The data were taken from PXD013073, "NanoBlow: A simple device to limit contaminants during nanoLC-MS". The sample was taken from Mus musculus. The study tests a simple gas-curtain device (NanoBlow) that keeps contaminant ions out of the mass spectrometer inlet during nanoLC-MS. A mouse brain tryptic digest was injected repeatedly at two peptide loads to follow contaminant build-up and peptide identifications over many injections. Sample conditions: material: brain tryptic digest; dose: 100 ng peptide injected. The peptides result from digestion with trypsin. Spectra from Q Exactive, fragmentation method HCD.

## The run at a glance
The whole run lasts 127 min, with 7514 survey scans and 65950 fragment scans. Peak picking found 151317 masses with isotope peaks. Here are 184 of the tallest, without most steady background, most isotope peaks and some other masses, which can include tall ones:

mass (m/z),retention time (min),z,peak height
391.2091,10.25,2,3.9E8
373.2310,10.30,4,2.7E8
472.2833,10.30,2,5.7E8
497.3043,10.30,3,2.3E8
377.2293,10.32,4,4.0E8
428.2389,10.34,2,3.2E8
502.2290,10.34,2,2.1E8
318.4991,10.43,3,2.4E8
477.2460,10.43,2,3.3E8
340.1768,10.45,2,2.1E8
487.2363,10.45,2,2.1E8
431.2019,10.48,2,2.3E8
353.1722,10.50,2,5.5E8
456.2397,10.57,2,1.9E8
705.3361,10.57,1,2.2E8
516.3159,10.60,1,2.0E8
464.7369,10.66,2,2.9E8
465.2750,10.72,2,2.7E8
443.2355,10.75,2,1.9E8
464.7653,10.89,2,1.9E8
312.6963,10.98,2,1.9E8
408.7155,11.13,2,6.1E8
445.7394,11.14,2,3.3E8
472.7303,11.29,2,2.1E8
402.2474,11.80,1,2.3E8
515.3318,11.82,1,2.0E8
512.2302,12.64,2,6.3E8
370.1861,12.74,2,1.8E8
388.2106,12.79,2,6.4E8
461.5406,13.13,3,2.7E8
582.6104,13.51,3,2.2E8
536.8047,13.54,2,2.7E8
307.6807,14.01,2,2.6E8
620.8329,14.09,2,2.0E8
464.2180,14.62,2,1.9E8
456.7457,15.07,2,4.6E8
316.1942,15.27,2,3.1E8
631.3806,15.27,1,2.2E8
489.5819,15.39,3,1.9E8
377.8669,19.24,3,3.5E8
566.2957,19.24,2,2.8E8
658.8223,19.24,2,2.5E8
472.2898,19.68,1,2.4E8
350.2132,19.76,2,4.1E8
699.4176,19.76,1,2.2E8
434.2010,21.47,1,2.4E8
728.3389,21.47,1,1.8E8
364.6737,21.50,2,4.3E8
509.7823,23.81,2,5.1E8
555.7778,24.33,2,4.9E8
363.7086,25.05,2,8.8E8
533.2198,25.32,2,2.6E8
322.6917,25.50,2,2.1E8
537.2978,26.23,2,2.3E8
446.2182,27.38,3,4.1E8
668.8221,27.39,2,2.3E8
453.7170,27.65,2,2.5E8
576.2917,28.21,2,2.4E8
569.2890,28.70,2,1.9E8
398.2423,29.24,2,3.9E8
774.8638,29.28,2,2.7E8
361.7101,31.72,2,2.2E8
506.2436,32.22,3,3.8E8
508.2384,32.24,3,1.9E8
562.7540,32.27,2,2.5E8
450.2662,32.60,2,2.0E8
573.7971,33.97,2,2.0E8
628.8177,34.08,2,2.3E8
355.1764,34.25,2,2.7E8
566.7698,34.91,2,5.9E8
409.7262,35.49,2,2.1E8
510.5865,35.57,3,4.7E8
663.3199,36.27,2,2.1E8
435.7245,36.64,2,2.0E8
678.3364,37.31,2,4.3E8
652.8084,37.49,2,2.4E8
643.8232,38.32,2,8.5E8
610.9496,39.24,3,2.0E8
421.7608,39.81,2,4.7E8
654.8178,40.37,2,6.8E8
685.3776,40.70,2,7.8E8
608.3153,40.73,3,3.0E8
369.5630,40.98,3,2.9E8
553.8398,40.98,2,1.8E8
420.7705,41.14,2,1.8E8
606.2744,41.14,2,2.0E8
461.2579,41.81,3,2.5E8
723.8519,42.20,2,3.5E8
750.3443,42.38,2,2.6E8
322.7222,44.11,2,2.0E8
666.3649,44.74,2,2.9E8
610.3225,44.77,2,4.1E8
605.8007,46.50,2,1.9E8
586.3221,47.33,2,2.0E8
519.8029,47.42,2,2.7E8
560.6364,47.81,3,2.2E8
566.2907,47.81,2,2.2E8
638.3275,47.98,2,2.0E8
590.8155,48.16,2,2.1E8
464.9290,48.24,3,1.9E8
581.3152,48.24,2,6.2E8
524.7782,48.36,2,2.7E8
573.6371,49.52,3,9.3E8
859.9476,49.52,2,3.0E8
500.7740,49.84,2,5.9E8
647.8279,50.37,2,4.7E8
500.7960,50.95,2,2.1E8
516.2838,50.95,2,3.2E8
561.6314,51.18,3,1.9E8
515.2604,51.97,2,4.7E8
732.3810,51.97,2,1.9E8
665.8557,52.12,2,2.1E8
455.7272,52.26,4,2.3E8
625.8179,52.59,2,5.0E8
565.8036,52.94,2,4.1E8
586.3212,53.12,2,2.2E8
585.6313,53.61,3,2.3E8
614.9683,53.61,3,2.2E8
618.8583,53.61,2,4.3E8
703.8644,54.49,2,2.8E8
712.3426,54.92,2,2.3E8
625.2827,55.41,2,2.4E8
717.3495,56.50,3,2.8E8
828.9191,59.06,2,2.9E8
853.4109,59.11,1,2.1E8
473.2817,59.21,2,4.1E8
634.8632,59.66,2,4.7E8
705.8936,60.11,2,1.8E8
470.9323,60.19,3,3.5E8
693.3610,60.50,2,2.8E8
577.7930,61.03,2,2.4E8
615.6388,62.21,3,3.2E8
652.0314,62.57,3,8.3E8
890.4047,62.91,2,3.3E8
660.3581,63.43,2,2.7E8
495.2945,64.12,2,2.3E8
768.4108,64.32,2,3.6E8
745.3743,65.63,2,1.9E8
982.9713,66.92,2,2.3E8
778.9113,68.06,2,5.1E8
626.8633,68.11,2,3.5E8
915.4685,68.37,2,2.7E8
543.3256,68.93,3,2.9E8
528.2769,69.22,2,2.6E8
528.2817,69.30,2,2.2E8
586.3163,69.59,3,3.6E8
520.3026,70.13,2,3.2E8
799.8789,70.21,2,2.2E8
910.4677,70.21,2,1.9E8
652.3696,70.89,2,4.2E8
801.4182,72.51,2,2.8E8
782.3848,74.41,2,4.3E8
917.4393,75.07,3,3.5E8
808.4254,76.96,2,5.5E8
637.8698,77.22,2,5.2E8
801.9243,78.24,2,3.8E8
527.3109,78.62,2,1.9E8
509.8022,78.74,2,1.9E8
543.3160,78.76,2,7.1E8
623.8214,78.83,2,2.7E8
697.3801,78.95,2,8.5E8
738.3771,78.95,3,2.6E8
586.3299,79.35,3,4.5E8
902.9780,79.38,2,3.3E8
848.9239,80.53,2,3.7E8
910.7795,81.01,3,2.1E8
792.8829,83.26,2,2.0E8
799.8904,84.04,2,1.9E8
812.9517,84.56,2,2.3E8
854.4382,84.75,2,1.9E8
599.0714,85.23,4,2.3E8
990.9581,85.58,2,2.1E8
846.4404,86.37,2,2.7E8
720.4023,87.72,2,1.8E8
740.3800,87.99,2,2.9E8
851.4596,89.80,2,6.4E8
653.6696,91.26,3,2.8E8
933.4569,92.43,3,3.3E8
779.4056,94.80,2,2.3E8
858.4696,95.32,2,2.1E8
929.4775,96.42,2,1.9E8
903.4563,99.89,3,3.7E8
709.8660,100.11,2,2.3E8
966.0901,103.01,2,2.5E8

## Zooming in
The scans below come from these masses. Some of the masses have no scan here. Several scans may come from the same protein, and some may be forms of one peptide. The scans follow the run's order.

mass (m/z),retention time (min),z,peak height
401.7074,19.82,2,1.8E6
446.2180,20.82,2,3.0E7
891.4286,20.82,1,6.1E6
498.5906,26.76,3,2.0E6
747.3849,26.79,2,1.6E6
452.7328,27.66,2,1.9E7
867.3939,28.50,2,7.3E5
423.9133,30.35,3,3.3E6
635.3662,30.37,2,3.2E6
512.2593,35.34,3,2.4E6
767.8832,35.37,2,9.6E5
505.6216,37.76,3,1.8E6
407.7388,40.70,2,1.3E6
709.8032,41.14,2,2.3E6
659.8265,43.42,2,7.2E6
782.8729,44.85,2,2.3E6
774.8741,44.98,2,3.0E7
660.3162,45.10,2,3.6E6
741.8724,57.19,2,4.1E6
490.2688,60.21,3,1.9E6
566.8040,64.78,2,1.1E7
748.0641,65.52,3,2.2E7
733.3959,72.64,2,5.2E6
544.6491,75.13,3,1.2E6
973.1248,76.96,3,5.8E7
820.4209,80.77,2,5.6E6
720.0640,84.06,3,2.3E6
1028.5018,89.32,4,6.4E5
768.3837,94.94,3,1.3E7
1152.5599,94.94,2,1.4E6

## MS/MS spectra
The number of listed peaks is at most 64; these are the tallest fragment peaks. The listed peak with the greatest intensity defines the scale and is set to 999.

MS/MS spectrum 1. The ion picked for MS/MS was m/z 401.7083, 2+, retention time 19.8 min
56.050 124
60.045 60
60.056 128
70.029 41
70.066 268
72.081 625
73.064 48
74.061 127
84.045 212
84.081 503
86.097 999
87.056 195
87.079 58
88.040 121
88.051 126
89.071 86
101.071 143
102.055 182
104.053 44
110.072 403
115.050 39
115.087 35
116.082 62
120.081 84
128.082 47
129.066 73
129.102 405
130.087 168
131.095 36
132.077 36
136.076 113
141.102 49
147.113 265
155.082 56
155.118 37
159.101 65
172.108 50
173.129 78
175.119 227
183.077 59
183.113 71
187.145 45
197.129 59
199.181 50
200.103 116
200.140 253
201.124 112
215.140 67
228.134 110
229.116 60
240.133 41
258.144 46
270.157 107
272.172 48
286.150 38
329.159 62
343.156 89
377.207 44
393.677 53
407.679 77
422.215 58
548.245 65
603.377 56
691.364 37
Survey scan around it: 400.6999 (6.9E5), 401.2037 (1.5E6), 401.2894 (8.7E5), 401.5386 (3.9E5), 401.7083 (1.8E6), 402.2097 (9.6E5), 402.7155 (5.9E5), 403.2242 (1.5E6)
First choice: not identified

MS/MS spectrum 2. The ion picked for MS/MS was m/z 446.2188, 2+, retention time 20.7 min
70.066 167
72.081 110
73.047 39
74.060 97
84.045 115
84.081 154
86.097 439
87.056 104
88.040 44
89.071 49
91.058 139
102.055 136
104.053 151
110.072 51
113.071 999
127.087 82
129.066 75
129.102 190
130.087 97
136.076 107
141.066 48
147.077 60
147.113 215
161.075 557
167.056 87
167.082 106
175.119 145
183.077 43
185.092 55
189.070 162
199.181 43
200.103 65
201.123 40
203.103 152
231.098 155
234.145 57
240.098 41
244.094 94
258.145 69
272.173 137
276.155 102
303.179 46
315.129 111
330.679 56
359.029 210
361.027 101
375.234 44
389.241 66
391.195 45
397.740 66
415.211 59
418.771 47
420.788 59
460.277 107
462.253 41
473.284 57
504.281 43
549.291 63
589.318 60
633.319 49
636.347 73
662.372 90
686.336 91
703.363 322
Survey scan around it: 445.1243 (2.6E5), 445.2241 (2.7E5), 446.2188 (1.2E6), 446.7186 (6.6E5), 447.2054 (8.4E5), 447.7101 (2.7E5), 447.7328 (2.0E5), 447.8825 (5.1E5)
First choice: GMNEALEK
Confidence: firm, 99%
Runners-up: n/a
Source protein: Neurofilament light polypeptide (Nefl, P08551)
Ions assigned: 161.075 -> a2, 86.097 -> imm L/I, 703.363 -> y6, 147.113 -> y1, 129.102 -> y1-H2O, 189.070 -> b2, 84.081 -> imm K-NH3, 104.053 -> imm M, 102.055 -> imm E, 84.045 -> imm E-H2O, 315.129 -> int NEA, 460.277 -> y4, 87.056 -> imm N, 276.155 -> y2, 130.087 -> y1-NH3, 686.336 -> y6-NH3, 258.145 -> y2-H2O, 389.241 -> y3, 589.318 -> y5

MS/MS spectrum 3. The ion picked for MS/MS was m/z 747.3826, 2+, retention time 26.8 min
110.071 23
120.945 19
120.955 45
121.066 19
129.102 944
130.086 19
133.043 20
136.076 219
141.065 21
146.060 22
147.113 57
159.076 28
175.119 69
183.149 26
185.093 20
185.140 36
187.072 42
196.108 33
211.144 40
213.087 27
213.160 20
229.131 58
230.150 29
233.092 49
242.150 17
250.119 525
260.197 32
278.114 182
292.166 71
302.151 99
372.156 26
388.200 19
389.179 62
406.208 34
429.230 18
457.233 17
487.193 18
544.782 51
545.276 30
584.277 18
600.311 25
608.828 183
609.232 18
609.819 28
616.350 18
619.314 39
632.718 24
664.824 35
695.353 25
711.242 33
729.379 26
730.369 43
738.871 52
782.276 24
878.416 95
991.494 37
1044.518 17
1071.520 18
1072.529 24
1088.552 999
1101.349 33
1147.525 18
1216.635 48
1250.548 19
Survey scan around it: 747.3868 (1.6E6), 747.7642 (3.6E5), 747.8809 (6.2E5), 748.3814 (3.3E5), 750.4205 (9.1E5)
First choice: NYKPIMQTTGNAR
Confidence: firm, 99%
Runners-up: n/a
Source protein: Neutral cholesterol ester hydrolase 1 (Nceh1, Q8BLF1)
Ions assigned: 1088.552 -> y10, 250.119 -> a2, 136.076 -> imm Y, 608.828 -> y11++, 278.114 -> b2, 878.416 -> y8, 292.166 -> int YK, 175.119 -> y1, 389.179 -> b3-NH3, 229.131 -> y2-NH3, 738.871 -> precursor-NH3++, 544.782 -> y10++, 1216.635 -> y11, 730.369 -> b6-NH3, 211.144 -> int PI, 619.314 -> y6, 991.494 -> y9, 406.208 -> b3, 159.076 -> int TG, 183.149 -> int PI-CO, 729.379 -> b6-H2O, 600.311 -> y11-NH3++, 1072.529 -> y10-NH3 iso1, 141.065 -> int TG-H2O, 388.200 -> b3-H2O, 1071.520 -> y10-NH3, 616.350 -> b5

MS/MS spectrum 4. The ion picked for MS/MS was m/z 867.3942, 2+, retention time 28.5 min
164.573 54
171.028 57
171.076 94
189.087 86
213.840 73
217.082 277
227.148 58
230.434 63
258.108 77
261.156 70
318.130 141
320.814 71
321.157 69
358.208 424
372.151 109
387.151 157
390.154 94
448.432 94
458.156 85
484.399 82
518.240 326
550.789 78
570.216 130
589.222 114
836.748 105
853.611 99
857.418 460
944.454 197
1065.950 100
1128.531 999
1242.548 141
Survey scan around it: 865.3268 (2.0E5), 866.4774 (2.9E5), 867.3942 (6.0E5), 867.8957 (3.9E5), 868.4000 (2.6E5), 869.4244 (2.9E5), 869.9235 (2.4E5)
First choice: SETSSNPSSPEIC(cam)PNK
Confidence: firm, 99%
Runners-up: n/a
Source protein: Rap1 GTPase-activating protein 2 (Rap1gap2, Q5SVL6)
Ions assigned: 1128.531 -> y10, 857.418 -> y7, 358.208 -> y3, 518.240 -> y4, 217.082 -> b2, 944.454 -> y8, 387.151 -> b4-H2O, 318.130 -> b3, 189.087 -> a2, 261.156 -> y2

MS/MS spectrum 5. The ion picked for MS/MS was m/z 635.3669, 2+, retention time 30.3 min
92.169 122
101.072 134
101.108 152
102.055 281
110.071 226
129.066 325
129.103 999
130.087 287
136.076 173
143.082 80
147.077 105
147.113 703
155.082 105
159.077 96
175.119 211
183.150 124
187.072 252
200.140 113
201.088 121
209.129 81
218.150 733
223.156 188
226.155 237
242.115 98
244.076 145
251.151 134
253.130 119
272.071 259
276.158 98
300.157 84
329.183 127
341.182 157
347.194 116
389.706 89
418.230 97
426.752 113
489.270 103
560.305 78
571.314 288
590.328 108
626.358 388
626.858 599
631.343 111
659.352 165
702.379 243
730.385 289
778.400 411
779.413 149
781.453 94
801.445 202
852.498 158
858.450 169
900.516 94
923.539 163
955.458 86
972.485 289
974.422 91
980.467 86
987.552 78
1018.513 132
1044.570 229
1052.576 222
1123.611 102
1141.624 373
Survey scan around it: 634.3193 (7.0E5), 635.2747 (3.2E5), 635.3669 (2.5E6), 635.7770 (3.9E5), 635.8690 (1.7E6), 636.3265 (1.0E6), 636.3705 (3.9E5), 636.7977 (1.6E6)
First choice: KPGSVVAAAAAEAK
Confidence: firm, 99%
Runners-up: n/a
Source protein: Methyl-CpG-binding protein 2 (Mecp2, Q9Z2D6)
Ions assigned: 129.103 -> y1-H2O, 218.150 -> y2, 147.113 -> y1, 626.858 -> precursor-H2O++ iso1, 626.358 -> precursor-H2O++, 1141.624 -> y13, 571.314 -> y13++, 130.087 -> y1-NH3, 102.055 -> imm E, 702.379 -> y8, 226.155 -> b2, 1044.570 -> y12, 1052.576 -> b12, 801.445 -> y9, 923.539 -> b11, 852.498 -> b10, 341.182 -> int PGSV, 101.108 -> a1, 329.183 -> y3-H2O, 201.088 -> int AE, 347.194 -> y3, 200.140 -> y2-H2O, 426.752 -> b10++, 631.343 -> y7, 155.082 -> int PG, 489.270 -> y5, 1123.611 -> b13, 242.115 -> int PGS, 418.230 -> y4, 900.516 -> y10, 781.453 -> b9, 209.129 -> b2-NH3, 143.082 -> int AA, 987.552 -> y11, 560.305 -> y6
Probable second peptide in the scan: DALNQAQQVER, charge 2, m/z 636.32; its peaks: 175.119 -> y1, 187.072 -> b2, 300.157 -> b3, 659.352 -> y5, 730.385 -> y6, 858.450 -> y7, 972.485 -> y8

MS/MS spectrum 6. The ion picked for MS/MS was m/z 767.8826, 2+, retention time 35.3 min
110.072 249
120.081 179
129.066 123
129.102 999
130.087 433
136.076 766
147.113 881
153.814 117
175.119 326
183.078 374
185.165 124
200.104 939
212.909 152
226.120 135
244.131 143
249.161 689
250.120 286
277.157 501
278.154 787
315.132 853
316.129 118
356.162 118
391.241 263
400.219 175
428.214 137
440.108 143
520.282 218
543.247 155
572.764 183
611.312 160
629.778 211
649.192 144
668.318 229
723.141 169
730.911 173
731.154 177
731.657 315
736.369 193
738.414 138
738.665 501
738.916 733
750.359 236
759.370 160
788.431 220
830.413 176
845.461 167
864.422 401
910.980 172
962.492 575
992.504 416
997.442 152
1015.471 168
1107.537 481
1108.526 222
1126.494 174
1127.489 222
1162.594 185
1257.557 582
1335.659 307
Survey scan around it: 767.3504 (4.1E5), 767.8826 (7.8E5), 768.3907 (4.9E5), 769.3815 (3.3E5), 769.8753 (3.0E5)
First choice: AQDLDKTQDELMK
Confidence: firm, 99%
Runners-up: n/a
Source protein: Band 4.1-like protein 3 (Epb41l3, Q9WV92)
Ions assigned: 129.102 -> y1-H2O, 200.104 -> b2, 147.113 -> y1, 315.132 -> b3, 278.154 -> y2, 1107.537 -> y9, 130.087 -> y1-NH3, 992.504 -> y8, 864.422 -> y7, 183.078 -> b2-NH3, 1335.659 -> y11, 391.241 -> y3, 668.318 -> y11++, 1127.489 -> b10-NH3, 520.282 -> y4, 572.764 -> b10++, 400.219 -> a4, 1126.494 -> b10-H2O, 1015.471 -> b9, 759.370 -> precursor-NH3++, 543.247 -> b5, 997.442 -> b9-H2O, 244.131 -> int DK, 428.214 -> b4

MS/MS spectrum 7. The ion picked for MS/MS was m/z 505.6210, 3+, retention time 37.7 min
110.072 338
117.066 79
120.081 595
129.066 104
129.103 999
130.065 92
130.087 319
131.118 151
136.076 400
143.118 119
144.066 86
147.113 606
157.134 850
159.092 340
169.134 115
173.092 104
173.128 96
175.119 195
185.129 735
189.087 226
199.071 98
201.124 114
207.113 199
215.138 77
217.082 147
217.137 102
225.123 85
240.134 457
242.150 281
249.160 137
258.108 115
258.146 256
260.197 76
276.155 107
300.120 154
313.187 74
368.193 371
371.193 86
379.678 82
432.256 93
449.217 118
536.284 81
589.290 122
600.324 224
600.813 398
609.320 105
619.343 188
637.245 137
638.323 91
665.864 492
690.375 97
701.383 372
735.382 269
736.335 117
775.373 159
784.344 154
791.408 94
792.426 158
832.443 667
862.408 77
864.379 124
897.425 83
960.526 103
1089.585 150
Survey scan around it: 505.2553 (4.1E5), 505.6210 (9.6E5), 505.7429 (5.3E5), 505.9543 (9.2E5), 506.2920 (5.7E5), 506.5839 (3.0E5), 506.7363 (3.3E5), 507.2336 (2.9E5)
First choice: LALQEKPSTGTLEK
Confidence: firm, 99%
Runners-up: n/a
Source protein: Glypican-1 (Gpc1, Q9QZF2)
Ions assigned: 129.103 -> y1-H2O, 157.134 -> a2, 185.129 -> b2, 832.443 -> y8, 147.113 -> y1, 665.864 -> y12++, 600.813 -> y11-NH3++, 701.383 -> y13++, 368.193 -> y7++, 130.087 -> y1-NH3, 242.150 -> int LQ, 735.382 -> y7, 258.146 -> y2-H2O, 189.087 -> int ST, 600.324 -> y11-H2O++, 1089.585 -> y10, 258.108 -> int QE, 276.155 -> y2, 609.320 -> y11++, 960.526 -> y9, 371.193 -> int LQE, 536.284 -> y10-H2O++, 215.138 -> int TL, 313.187 -> int ALQ

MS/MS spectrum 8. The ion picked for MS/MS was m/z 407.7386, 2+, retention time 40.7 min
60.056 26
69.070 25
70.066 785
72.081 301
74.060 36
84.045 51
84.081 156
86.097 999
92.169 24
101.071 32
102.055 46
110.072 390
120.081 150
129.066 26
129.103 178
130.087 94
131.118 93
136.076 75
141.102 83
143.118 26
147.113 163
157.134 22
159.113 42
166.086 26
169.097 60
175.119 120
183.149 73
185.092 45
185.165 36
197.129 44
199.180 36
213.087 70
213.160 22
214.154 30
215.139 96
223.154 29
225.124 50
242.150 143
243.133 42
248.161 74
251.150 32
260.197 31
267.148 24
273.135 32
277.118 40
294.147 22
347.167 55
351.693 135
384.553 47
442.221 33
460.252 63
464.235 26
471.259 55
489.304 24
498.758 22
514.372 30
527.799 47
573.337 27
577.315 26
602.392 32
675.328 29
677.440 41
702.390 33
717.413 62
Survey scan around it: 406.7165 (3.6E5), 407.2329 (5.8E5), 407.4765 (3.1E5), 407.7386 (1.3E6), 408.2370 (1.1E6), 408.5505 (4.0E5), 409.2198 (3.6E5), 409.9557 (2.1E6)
First choice: PDLSAALK
Confidence: fair, 70%
Runners-up: something else (speculative, 30%)
Source protein: Neurofilament light polypeptide (Nefl, P08551), if the peptide is right
Ions assigned: 86.097 -> imm L/I, 70.066 -> imm P, 129.103 -> y1-H2O, 147.113 -> y1, 84.081 -> imm K-NH3, 130.087 -> y1-NH3, 213.087 -> b2, 717.413 -> y7, 185.092 -> a2, 602.392 -> y6, 260.197 -> y2, 489.304 -> y5

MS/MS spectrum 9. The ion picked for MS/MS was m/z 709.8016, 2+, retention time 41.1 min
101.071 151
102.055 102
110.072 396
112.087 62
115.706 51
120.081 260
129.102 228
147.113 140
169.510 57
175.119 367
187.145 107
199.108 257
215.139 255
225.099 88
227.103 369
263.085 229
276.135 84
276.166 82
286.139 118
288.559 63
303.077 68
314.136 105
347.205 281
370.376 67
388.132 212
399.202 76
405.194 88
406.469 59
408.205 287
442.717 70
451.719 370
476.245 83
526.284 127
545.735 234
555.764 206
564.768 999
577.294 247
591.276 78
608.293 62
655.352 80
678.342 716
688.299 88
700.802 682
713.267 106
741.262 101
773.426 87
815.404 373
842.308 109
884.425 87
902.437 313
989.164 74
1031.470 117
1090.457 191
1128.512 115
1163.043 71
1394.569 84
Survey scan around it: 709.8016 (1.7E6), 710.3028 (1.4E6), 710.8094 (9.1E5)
First choice: C(pyrocam)FPESHTTEATR
Confidence: fair, 75%
Runners-up: something else (speculative, 25%)
Source protein: Bleomycin hydrolase (Blmh, Q8R016), if the peptide is right
Ions assigned: 564.768 -> y10++, 678.342 -> y6, 700.802 -> precursor-H2O++, 110.072 -> imm H, 815.404 -> y7, 451.719 -> y8++, 227.103 -> int PE, 175.119 -> y1, 902.437 -> y8, 408.205 -> y7++, 347.205 -> y3, 120.081 -> imm F, 199.108 -> int PE-CO, 577.294 -> y5, 263.085 -> a2, 388.132 -> b3, 555.764 -> y10-H2O++, 1031.470 -> y9, 1128.512 -> y10, 842.308 -> b7, 713.267 -> a6, 314.136 -> int PES, 102.055 -> imm E, 741.262 -> b6, 225.099 -> int SH, 884.425 -> y8-H2O, 476.245 -> y4, 276.166 -> y2, 399.202 -> y7-H2O++, 442.717 -> y8-H2O++, 112.087 -> imm R-NH3

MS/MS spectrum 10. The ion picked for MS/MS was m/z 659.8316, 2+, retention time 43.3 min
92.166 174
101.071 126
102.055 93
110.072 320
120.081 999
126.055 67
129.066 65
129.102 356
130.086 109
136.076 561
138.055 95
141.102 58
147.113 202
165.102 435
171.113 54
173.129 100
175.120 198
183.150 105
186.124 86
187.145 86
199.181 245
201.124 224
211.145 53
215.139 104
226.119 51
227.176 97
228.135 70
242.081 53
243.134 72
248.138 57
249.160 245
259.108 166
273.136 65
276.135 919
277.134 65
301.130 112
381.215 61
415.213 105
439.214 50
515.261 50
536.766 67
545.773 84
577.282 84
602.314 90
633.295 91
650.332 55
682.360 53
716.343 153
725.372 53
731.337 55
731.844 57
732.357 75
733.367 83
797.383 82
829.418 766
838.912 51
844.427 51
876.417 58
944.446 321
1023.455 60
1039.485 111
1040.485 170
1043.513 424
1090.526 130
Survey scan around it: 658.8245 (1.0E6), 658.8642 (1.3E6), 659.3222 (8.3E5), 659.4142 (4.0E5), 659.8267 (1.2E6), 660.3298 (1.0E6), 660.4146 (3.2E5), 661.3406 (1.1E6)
First choice: FQVDPVSENAGR
Confidence: firm, 99%
Runners-up: n/a
Source protein: Solute carrier family 12 member 2 (Slc12a2, P55012)
Ions assigned: 120.081 -> imm F, 276.135 -> b2, 829.418 -> y8, 1043.513 -> y10, 944.446 -> y9, 175.120 -> y1, 259.108 -> b2-NH3, 101.071 -> imm Q, 415.213 -> y8++, 102.055 -> imm E, 633.295 -> y6, 577.282 -> y11-H2O++, 732.357 -> y7, 228.135 -> int QV, 129.066 -> int AG, 248.138 -> a2

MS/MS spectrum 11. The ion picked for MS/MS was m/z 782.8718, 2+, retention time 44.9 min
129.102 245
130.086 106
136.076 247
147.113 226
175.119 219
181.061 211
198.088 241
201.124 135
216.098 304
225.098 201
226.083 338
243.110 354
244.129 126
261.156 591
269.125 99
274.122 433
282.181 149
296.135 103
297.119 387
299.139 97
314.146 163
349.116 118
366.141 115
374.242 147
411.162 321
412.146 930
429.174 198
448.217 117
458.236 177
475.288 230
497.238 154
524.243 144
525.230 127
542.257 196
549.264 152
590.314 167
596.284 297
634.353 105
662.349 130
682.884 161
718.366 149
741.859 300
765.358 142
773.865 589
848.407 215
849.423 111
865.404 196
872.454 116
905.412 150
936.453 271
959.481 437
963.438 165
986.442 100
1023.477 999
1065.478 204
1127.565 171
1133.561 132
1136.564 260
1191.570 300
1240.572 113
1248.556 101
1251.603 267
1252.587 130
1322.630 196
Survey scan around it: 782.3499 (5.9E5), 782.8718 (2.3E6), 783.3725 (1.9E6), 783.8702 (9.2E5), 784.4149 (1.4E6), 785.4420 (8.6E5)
First choice: QNADISAM(ox)QDTINK
Confidence: firm, 99%
Runners-up: n/a
Source protein: Neurofilament light polypeptide (Nefl, P08551)
Ions assigned: 1023.477 -> y9, 412.146 -> b4-NH3, 261.156 -> y2, 773.865 -> precursor-H2O++, 959.481 -> y9-CH4SO, 297.119 -> b3-NH3, 243.110 -> b2, 226.083 -> b2-NH3, 411.162 -> b4-H2O, 936.453 -> y8, 1251.603 -> y11, 1136.564 -> y10, 129.102 -> y1-H2O, 475.288 -> y4, 147.113 -> y1, 225.098 -> b2-H2O, 429.174 -> b4, 542.257 -> b5, 865.404 -> y7, 1322.630 -> y12, 590.314 -> y5, 314.146 -> b3, 718.366 -> y6, 374.242 -> y3, 524.243 -> b5-H2O, 201.124 -> int IS, 525.230 -> b5-NH3, 244.129 -> y2-NH3, 872.454 -> y8-CH4SO, 130.086 -> y1-NH3, 296.135 -> b3-H2O

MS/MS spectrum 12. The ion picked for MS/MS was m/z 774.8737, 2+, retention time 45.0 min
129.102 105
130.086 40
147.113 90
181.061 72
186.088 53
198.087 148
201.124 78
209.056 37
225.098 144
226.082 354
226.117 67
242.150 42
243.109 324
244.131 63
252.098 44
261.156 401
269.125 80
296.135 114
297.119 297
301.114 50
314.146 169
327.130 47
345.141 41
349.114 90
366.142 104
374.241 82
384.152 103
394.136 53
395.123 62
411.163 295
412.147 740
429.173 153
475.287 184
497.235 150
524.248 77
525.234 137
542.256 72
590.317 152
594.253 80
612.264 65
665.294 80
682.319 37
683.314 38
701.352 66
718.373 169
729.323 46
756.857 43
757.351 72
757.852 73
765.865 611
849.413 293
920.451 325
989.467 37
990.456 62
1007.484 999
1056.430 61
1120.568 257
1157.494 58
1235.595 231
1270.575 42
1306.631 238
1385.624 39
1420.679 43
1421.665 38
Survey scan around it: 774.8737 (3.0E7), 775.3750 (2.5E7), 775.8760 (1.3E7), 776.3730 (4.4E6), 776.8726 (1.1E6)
Compared with scan 11, the neutral mass is about 16.00 Da lighter. Recurring here: that scan's b4, b5, y1, y2, y3, y4, y5 and y6. Shifted by that mass: that scan's y7 to 849.413, y8 to 920.451, y9 to 1007.484, y10 to 1120.568, y11 to 1235.595.
First choice: QNADISAMQDTINK
Confidence: firm, 99%
Runners-up: n/a
Source protein: Neurofilament light polypeptide (Nefl, P08551)
Ions assigned: 1007.484 -> y9, 412.147 -> b4-NH3, 765.865 -> precursor-H2O++, 261.156 -> y2, 226.082 -> b2-NH3, 920.451 -> y8, 243.109 -> b2, 297.119 -> b3-NH3, 411.163 -> b4-H2O, 849.413 -> y7, 1120.568 -> y10, 1306.631 -> y12, 1235.595 -> y11, 475.287 -> y4, 314.146 -> b3, 718.373 -> y6, 429.173 -> b4, 590.317 -> y5, 225.098 -> b2-H2O, 525.234 -> b5-NH3, 296.135 -> b3-H2O, 129.102 -> y1-H2O, 147.113 -> y1, 374.241 -> y3, 201.124 -> int IS, 524.248 -> b5-H2O, 542.256 -> b5, 701.352 -> y6-NH3, 612.264 -> b6-NH3, 244.131 -> y2-NH3, 990.456 -> y9-NH3, 1157.494 -> b11-H2O, 186.088 -> int NA, 301.114 -> int NAD, 327.130 -> int QDT-H2O, 1420.679 -> y13, 1270.575 -> b12-H2O, 345.141 -> int QDT, 130.086 -> y1-NH3, 682.319 -> b7-H2O, 989.467 -> y9-H2O

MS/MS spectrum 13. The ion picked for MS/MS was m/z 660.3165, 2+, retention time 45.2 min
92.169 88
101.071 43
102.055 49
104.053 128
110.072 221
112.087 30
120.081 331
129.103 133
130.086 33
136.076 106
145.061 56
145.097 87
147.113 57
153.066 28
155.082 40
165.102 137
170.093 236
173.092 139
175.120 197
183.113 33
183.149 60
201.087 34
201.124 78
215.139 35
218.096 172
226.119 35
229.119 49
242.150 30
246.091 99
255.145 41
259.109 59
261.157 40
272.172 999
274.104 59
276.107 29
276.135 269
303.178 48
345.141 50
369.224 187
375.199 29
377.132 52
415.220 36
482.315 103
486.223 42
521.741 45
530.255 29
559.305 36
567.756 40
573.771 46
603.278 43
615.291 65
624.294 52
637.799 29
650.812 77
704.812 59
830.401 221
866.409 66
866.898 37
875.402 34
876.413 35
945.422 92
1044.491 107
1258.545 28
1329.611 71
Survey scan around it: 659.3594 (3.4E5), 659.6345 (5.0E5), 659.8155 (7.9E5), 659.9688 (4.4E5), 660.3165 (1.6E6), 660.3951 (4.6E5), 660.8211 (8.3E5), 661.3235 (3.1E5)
Against scan 10, this peptide measures about 0.97 Da heavier. Recurring here: that scan's b2 and y1. Moved by the same mass: scan 10's y8 to 830.401, y9 to 945.422, y10 to 1044.491.
First choice: FQVDPVSEN(deam)AGR
Confidence: fair, 65%
Runners-up: something else (speculative, 35%)
Source protein: Solute carrier family 12 member 2 (Slc12a2, P55012), if the peptide is right
Ions assigned: 120.081 -> imm F, 276.135 -> b2, 830.401 -> y8, 175.120 -> y1, 1044.491 -> y10, 945.422 -> y9, 259.109 -> b2-NH3, 102.055 -> imm E, 303.178 -> y3, 101.071 -> imm Q, 112.087 -> imm R-NH3, 375.199 -> b3

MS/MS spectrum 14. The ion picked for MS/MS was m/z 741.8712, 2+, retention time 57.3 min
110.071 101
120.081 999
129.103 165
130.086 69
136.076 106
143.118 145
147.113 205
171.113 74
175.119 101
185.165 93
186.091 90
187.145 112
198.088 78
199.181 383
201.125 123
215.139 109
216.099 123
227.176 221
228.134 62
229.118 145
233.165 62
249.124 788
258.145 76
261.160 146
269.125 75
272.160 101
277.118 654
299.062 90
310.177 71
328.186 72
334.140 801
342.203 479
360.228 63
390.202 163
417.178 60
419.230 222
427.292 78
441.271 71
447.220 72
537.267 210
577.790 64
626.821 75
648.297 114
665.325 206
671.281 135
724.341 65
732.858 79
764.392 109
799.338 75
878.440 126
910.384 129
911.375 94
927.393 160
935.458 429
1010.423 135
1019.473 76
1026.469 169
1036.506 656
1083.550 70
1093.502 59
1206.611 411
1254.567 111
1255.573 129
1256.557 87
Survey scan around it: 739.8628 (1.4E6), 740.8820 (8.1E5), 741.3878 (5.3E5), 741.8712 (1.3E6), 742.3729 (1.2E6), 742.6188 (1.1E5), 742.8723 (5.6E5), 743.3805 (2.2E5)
First choice: FEGLTGNVQFNEK
Confidence: firm, 99%
Runners-up: n/a
Source protein: Glutamate receptor 1 (Gria1, P23818)
Ions assigned: 120.081 -> imm F, 334.140 -> b3, 249.124 -> a2, 1036.506 -> y9, 277.118 -> b2, 935.458 -> y8, 1206.611 -> y11, 419.230 -> a4, 537.267 -> y4, 665.325 -> y5, 147.113 -> y1, 129.103 -> y1-H2O, 390.202 -> y3, 143.118 -> int GL-CO, 878.440 -> y7, 648.297 -> y5-NH3, 187.145 -> int LT-CO, 215.139 -> int LT, 764.392 -> y6, 272.160 -> int GLT, 732.858 -> precursor-H2O++, 258.145 -> y2-H2O, 1019.473 -> y9-NH3, 171.113 -> int GL, 447.220 -> b4, 130.086 -> y1-NH3, 228.134 -> int VQ

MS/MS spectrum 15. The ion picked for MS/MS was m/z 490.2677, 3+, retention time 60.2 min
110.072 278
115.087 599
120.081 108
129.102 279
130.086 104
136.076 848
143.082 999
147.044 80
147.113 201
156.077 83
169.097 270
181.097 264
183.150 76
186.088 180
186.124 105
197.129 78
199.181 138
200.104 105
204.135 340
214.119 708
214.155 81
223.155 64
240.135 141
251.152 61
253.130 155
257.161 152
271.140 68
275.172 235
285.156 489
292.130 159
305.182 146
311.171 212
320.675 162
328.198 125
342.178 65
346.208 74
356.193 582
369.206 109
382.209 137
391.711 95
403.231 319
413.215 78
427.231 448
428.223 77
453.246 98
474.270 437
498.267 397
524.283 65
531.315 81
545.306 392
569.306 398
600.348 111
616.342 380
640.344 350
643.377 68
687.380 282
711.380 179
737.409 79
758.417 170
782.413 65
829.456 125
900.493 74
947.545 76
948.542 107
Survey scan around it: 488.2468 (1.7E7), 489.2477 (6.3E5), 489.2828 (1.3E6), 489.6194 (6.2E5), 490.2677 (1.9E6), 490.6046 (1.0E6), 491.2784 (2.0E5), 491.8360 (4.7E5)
First choice: AAAAAAAAAAAAAAAGAAGK
Confidence: firm, 99%
Runners-up: n/a
Source protein: Solute carrier family 12 member 2 (Slc12a2, P55012)
Ions assigned: 143.082 -> b2, 214.119 -> b3, 115.087 -> a2, 356.193 -> b5, 285.156 -> b4, 427.231 -> b6, 474.270 -> y6, 569.306 -> b8, 498.267 -> b7, 545.306 -> y7, 616.342 -> y8, 640.344 -> b9, 204.135 -> y2, 403.231 -> y5, 687.380 -> y9, 129.102 -> y1-H2O, 275.172 -> y3, 147.113 -> y1, 711.380 -> b10, 758.417 -> y10, 257.161 -> y3-H2O, 829.456 -> y11, 328.198 -> y4-H2O, 200.104 -> int AAG, 186.124 -> a3, 130.086 -> y1-NH3, 346.208 -> y4, 900.493 -> y12, 271.140 -> int AAAG, 782.413 -> b11

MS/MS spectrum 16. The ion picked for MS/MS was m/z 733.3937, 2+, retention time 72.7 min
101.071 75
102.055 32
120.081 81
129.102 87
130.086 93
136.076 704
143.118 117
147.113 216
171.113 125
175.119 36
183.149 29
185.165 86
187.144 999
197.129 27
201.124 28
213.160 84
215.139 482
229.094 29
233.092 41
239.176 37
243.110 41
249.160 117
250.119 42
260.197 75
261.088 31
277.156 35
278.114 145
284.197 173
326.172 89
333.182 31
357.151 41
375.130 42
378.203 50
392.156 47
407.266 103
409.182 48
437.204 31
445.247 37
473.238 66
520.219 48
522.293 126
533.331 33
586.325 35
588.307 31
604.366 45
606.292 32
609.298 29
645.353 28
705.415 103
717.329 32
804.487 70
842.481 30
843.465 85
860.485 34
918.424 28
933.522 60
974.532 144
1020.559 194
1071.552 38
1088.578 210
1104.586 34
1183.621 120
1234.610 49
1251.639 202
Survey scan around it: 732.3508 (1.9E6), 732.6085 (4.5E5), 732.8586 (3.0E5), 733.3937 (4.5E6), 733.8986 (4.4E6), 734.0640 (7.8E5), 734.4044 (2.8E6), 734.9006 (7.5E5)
First choice: TLYNNQPIDFLK
Confidence: firm, 99%
Runners-up: n/a
Source protein: Bleomycin hydrolase (Blmh, Q8R016)
Ions assigned: 187.144 -> a2, 136.076 -> imm Y, 215.139 -> b2, 147.113 -> y1, 1088.578 -> y9, 1251.639 -> y10, 278.114 -> int YN, 974.532 -> y8, 522.293 -> y4, 249.160 -> int LY-CO, 407.266 -> y3, 130.086 -> y1-NH3, 326.172 -> int PID, 129.102 -> y1-H2O, 843.465 -> y7-NH3, 120.081 -> imm F, 260.197 -> y2, 101.071 -> imm Q, 473.238 -> int PIDF, 378.203 -> b3, 1234.610 -> y10-NH3, 520.219 -> int YNNQ, 392.156 -> int YNN, 250.119 -> int YN-CO, 243.110 -> int NQ, 357.151 -> int NNQ, 1071.552 -> y9-NH3, 586.325 -> int PIDFL, 277.156 -> int LY, 860.485 -> y7, 606.292 -> b5, 842.481 -> y7-H2O, 229.094 -> int NN, 197.129 -> b2-H2O

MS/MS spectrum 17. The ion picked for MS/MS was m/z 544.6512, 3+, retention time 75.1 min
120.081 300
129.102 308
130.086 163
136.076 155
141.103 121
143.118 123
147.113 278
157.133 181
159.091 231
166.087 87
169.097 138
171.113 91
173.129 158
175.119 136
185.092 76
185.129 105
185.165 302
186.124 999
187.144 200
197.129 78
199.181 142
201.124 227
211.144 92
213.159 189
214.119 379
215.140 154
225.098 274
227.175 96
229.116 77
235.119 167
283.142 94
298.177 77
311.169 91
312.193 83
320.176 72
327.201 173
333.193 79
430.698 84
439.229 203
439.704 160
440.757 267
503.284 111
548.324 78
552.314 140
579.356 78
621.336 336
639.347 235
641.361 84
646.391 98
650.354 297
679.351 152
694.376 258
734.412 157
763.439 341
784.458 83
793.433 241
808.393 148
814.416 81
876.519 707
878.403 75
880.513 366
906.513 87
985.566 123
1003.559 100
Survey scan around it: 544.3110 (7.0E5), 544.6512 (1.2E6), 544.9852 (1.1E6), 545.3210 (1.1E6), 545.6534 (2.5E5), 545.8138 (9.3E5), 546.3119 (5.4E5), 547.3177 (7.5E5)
First choice: HSTLISIPHSLLWK
Confidence: firm, 99%
Runners-up: n/a
Source protein: BTB/POZ domain-containing protein KCTD16 (Kctd16, Q5DTY9)
Ions assigned: 880.513 -> y7, 621.336 -> b6-H2O, 129.102 -> y1-H2O, 147.113 -> y1, 225.098 -> b2, 440.757 -> y7++, 639.347 -> b6, 159.091 -> imm W, 439.229 -> b4, 130.086 -> y1-NH3, 552.314 -> b5, 646.391 -> y5, 311.169 -> b6-H2O++, 333.193 -> y2, 298.177 -> int SIP, 320.176 -> b6++

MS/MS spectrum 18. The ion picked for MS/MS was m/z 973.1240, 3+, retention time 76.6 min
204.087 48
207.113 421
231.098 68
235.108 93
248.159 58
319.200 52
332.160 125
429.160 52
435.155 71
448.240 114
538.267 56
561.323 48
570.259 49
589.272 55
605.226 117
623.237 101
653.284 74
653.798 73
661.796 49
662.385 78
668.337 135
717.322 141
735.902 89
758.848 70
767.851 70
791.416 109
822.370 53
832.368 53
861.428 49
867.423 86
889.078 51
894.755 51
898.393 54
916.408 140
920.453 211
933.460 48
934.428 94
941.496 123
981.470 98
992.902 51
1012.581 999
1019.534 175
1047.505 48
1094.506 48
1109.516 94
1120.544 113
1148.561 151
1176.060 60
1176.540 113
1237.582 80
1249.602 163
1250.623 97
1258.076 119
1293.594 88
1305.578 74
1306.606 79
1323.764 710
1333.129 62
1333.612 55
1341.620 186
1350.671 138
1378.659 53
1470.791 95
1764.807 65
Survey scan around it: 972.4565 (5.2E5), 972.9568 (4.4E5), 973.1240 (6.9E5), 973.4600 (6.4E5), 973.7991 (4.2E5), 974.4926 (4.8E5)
First choice: SFPAYYTSHVQEEQ(deam)TEVEETIEATK
Confidence: fair, 65%
Runners-up: SFPAYYTSHVQEEQTEVEETIEATK selected as M+1 (speculative, 20%); SFPAYYTSHVQ(deam)EEQTEVEETIEATK (speculative, 10%)
Source protein: Neurofilament light polypeptide (Nefl, P08551)
Ions assigned (first sequence): 207.113 -> a2, 920.453 -> y8, 1019.534 -> y9, 1249.602 -> y11, 1148.561 -> y10, 332.160 -> b3, 1258.076 -> y21++, 448.240 -> y4, 1176.540 -> y20++, 791.416 -> y7, 235.108 -> b2, 1293.594 -> y22++, 1764.807 -> y15, 1333.129 -> y23-H2O++, 248.159 -> y2, 1333.612 -> y23-NH3++, 1378.659 -> y12, 319.200 -> y3, 561.323 -> y5

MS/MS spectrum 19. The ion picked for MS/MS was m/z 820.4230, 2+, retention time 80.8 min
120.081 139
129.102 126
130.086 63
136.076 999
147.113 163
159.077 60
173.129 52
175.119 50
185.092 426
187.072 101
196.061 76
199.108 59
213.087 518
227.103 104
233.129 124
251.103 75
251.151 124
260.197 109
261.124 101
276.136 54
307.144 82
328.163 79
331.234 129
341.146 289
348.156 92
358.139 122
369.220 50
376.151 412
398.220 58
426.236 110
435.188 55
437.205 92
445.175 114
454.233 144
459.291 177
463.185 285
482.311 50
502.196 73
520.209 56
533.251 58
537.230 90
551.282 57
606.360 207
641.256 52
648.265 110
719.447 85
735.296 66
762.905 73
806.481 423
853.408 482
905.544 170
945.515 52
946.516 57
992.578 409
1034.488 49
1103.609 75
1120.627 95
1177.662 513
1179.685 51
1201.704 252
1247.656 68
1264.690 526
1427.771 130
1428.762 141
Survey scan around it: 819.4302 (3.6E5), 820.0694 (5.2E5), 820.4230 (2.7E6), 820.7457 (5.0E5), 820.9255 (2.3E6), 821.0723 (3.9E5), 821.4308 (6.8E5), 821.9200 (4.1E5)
First choice: DPYSGQSVSLFQALK
Confidence: firm, 99%
Runners-up: n/a
Source protein: Plectin (Plec, Q9QXS1)
Ions assigned: 136.076 -> imm Y, 1264.690 -> y12, 213.087 -> b2, 1177.662 -> y11, 185.092 -> a2, 806.481 -> y7, 376.151 -> b3, 992.578 -> y9, 463.185 -> b4, 606.360 -> y5, 459.291 -> y4, 905.544 -> y8, 147.113 -> y1, 1428.762 -> y13 iso1, 120.081 -> imm F, 1427.771 -> y13, 331.234 -> y3, 129.102 -> y1-H2O, 233.129 -> int PY-CO, 358.139 -> b3-H2O, 445.175 -> b4-H2O, 648.265 -> b6, 260.197 -> y2, 261.124 -> int PY, 1120.627 -> y10, 348.156 -> a3, 719.447 -> y6, 1103.609 -> y10-NH3, 251.103 -> int YS, 762.905 -> y14++, 502.196 -> b5-H2O, 1247.656 -> y12-NH3, 735.296 -> b7, 130.086 -> y1-NH3, 520.209 -> b5, 435.188 -> a4, 276.136 -> int FQ, 1034.488 -> b10

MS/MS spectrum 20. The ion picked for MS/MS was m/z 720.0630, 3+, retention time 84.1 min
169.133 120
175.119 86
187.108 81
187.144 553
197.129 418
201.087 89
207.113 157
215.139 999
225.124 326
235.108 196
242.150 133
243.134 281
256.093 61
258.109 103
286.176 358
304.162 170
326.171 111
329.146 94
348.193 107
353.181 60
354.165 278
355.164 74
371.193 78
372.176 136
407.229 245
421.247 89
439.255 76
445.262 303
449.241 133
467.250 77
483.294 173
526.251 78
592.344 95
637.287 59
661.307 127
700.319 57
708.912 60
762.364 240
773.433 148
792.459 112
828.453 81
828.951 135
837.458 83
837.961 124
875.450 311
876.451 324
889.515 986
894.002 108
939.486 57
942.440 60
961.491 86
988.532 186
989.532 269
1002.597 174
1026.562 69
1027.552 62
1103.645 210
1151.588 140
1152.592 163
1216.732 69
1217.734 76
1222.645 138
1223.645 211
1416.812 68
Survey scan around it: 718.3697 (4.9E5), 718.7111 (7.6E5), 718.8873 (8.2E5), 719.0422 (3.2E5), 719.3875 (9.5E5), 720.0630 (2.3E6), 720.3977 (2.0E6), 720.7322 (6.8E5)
First choice: ELELQEAELTLPSLGKPYK
Confidence: firm, 99%
Runners-up: n/a
Source protein: Excitatory amino acid transporter 4 (Slc1a6, O35544)
Ions assigned: 215.139 -> a2, 889.515 -> y8, 225.124 -> b2-H2O, 445.262 -> y8++, 243.134 -> b2, 354.165 -> b3-H2O, 407.229 -> y3, 1103.645 -> y10, 1002.597 -> y9, 483.294 -> int PSLGK, 773.433 -> y14++, 372.176 -> b3, 828.951 -> y15-NH3++, 242.150 -> int LQ, 837.961 -> y15++ iso1, 792.459 -> y7, 894.002 -> y16++, 258.109 -> int QE, 592.344 -> y5, 329.146 -> int QEA, 201.087 -> int EA, 837.458 -> y15++, 828.453 -> y15-H2O++, 371.193 -> int ELQ, 467.250 -> b4-H2O, 1217.734 -> y11 iso1, 1216.732 -> y11, 1416.812 -> y13, 942.440 -> b8, 353.181 -> int ELQ-H2O, 708.912 -> y13++
Probable second peptide in the scan: TLAYIITELDER, charge 2, m/z 718.89; its peaks: 175.119 -> y1, 286.176 -> b3, 304.162 -> y2, 449.241 -> b4, 762.364 -> y6, 875.450 -> y7, 988.532 -> y8, 1151.588 -> y9

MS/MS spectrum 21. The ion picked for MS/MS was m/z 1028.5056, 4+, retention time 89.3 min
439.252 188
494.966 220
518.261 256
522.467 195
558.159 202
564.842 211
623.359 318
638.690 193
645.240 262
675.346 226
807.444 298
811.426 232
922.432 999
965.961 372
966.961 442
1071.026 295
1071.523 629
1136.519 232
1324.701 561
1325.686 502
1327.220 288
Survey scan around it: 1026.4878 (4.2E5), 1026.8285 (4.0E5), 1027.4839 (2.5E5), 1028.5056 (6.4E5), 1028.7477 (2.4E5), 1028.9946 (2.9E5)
First choice: APMPLLPSPPPPEPESSEDPISPPEPQDLSSSIC(cam)KEEK selected as M+2
Confidence: tentative, 60%
Runners-up: something else (tentative, 40%)
Source protein: Methyl-CpG-binding protein 2 (Mecp2, Q9Z2D6), if the peptide is right
Ions assigned: 1071.523 -> y19++ iso1, 1324.701 -> b13, 965.961 -> y17++, 623.359 -> b6, 807.444 -> b8, 1071.026 -> y19++, 645.240 -> int PESSED, 518.261 -> int PPPPE

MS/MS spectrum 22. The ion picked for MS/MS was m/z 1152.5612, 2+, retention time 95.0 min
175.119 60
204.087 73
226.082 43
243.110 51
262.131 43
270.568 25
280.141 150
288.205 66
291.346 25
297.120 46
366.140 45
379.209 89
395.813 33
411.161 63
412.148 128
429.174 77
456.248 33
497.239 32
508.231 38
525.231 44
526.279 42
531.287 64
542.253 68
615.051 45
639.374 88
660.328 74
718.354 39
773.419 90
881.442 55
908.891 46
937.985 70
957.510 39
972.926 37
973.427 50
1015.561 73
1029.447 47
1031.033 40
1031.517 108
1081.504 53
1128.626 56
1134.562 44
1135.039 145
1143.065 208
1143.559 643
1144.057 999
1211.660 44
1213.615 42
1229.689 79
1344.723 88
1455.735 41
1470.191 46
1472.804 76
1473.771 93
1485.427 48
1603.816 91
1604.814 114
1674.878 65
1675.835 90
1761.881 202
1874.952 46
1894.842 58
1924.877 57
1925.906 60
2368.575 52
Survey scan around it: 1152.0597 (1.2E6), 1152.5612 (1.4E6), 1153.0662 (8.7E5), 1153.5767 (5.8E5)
First choice: QNADISAMQDTINKLENELR selected as M+1
Confidence: good, 90%
Runners-up: n/a
Source protein: Neurofilament light polypeptide (Nefl, P08551)
Ions assigned: 1144.057 -> precursor-NH3++ iso1, 1143.559 -> precursor-NH3++, 1143.065 -> precursor-H2O++, 1761.881 -> y15, 412.148 -> b4-NH3, 1604.814 -> y13 iso1, 1603.816 -> y13, 773.419 -> y6, 1344.723 -> y11, 1229.689 -> y10, 429.174 -> b4, 660.328 -> y5, 1015.561 -> y8, 937.985 -> y16++, 542.253 -> b5, 288.205 -> y2, 1674.878 -> y14, 531.287 -> y4, 411.161 -> b4-H2O, 175.119 -> y1, 1128.626 -> y9, 881.442 -> y15++, 243.110 -> b2, 1874.952 -> y16, 297.120 -> b3-NH3, 1211.660 -> y10-H2O, 525.231 -> b5-NH3, 226.082 -> b2-NH3, 1455.735 -> y12-NH3, 1031.033 -> y18++

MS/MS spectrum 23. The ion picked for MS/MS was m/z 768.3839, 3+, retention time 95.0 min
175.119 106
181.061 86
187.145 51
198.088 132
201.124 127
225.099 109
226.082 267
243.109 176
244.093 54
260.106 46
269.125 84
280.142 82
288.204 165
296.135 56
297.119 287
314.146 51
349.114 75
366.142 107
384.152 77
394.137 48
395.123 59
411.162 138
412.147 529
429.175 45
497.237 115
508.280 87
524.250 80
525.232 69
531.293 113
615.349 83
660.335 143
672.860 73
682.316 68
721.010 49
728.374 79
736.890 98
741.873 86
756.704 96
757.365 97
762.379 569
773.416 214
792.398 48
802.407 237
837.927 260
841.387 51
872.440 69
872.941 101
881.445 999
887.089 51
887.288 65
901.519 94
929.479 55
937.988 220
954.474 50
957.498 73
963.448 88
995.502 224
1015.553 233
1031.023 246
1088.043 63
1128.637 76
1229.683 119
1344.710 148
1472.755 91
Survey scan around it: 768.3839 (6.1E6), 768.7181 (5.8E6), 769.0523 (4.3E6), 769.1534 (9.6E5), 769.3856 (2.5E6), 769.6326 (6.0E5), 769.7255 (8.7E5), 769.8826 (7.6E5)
Compared with scan 12, the neutral mass is about 754.40 Da heavier. Recurring here: that scan's b2, b3 and b4. Shifted by that mass: scan 12's y1 to 901.519 (y7 here), y2 to 1015.553 (y8 here), y3 to 1128.637 (y9 here), y4 to 1229.683 (y10 here), y5 to 1344.710 (y11 here).
First choice: QNADISAMQDTINKLENELR
Confidence: firm, 99%
Runners-up: n/a
Source protein: Neurofilament light polypeptide (Nefl, P08551)
Ions assigned: 881.445 -> y15++, 762.379 -> precursor-H2O+++, 412.147 -> b4-NH3, 297.119 -> b3-NH3, 226.082 -> b2-NH3, 837.927 -> y14++, 1031.023 -> y18++, 802.407 -> y13++, 1015.553 -> y8, 995.502 -> y17++, 937.988 -> y16++, 773.416 -> y6, 243.109 -> b2, 288.204 -> y2, 1344.710 -> y11, 660.335 -> y5, 411.162 -> b4-H2O, 201.124 -> int IS, 1229.683 -> y10, 531.293 -> y4, 225.099 -> b2-H2O, 175.119 -> y1, 872.941 -> y15-NH3++, 736.890 -> y12++, 901.519 -> y7, 1472.755 -> y12, 508.280 -> y8++, 615.349 -> y10++, 524.250 -> b5-H2O, 728.374 -> y12-NH3++, 1128.637 -> y9, 672.860 -> y11++, 872.440 -> y15-H2O++, 525.232 -> b5-NH3, 682.316 -> b7-H2O, 1088.043 -> y19++, 296.135 -> b3-H2O, 929.479 -> y16-NH3++, 244.093 -> int QD, 314.146 -> b3, 260.106 -> int MQ, 429.175 -> b4

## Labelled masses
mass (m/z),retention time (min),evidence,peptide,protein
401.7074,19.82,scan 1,unknown,-
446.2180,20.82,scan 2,GMNEALEK,Nefl
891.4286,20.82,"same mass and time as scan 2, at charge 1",GMNEALEK,Nefl
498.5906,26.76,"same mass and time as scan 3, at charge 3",NYKPIMQTTGNAR,Nceh1
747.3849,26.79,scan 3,NYKPIMQTTGNAR,Nceh1
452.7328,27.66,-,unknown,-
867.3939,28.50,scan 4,SETSSNPSSPEIC(cam)PNK,Rap1gap2
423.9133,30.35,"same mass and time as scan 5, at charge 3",KPGSVVAAAAAEAK,Mecp2
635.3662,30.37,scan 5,KPGSVVAAAAAEAK,Mecp2
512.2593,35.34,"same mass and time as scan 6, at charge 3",AQDLDKTQDELMK,Epb41l3
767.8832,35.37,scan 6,AQDLDKTQDELMK,Epb41l3
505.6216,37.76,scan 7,LALQEKPSTGTLEK,Gpc1
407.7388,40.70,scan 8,PDLSAALK (uncertain),"Nefl, if the peptide is right"
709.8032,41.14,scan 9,C(pyrocam)FPESHTTEATR (uncertain),"Blmh, if the peptide is right"
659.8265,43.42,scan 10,FQVDPVSENAGR,Slc12a2
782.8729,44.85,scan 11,QNADISAM(ox)QDTINK,Nefl
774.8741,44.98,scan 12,QNADISAMQDTINK,Nefl
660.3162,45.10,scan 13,FQVDPVSEN(deam)AGR (uncertain),"Slc12a2, if the peptide is right"
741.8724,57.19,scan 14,FEGLTGNVQFNEK,Gria1
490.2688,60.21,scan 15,AAAAAAAAAAAAAAAGAAGK,Slc12a2
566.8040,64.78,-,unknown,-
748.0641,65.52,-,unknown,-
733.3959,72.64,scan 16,TLYNNQPIDFLK,Blmh
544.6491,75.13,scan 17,HSTLISIPHSLLWK,Kctd16
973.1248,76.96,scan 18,SFPAYYTSHVQEEQ(deam)TEVEETIEATK (modification uncertain),Nefl
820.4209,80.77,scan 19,DPYSGQSVSLFQALK,Plec
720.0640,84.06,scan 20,ELELQEAELTLPSLGKPYK,Slc1a6
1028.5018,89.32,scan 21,APMPLLPSPPPPEPESSEDPISPPEPQDLSSSIC(cam)KEEK selected as M+2 (uncertain),"Mecp2, if the peptide is right"
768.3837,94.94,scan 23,QNADISAMQDTINKLENELR,Nefl
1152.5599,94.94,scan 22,QNADISAMQDTINKLENELR selected as M+1,Nefl

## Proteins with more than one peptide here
- Scans 2, 11, 12, 18, 22 and 23: 4 peptides of Neurofilament light polypeptide (Nefl, P08551). These scans cover residues 325-332, 341-360 and 439-463 of its 543 residues. Scan 8 may belong here too.
- Scans 10 and 15: 2 peptides of Solute carrier family 12 member 2 (Slc12a2, P55012). These scans cover residues 78-109 of its 1205 residues. Scan 13 may belong here too.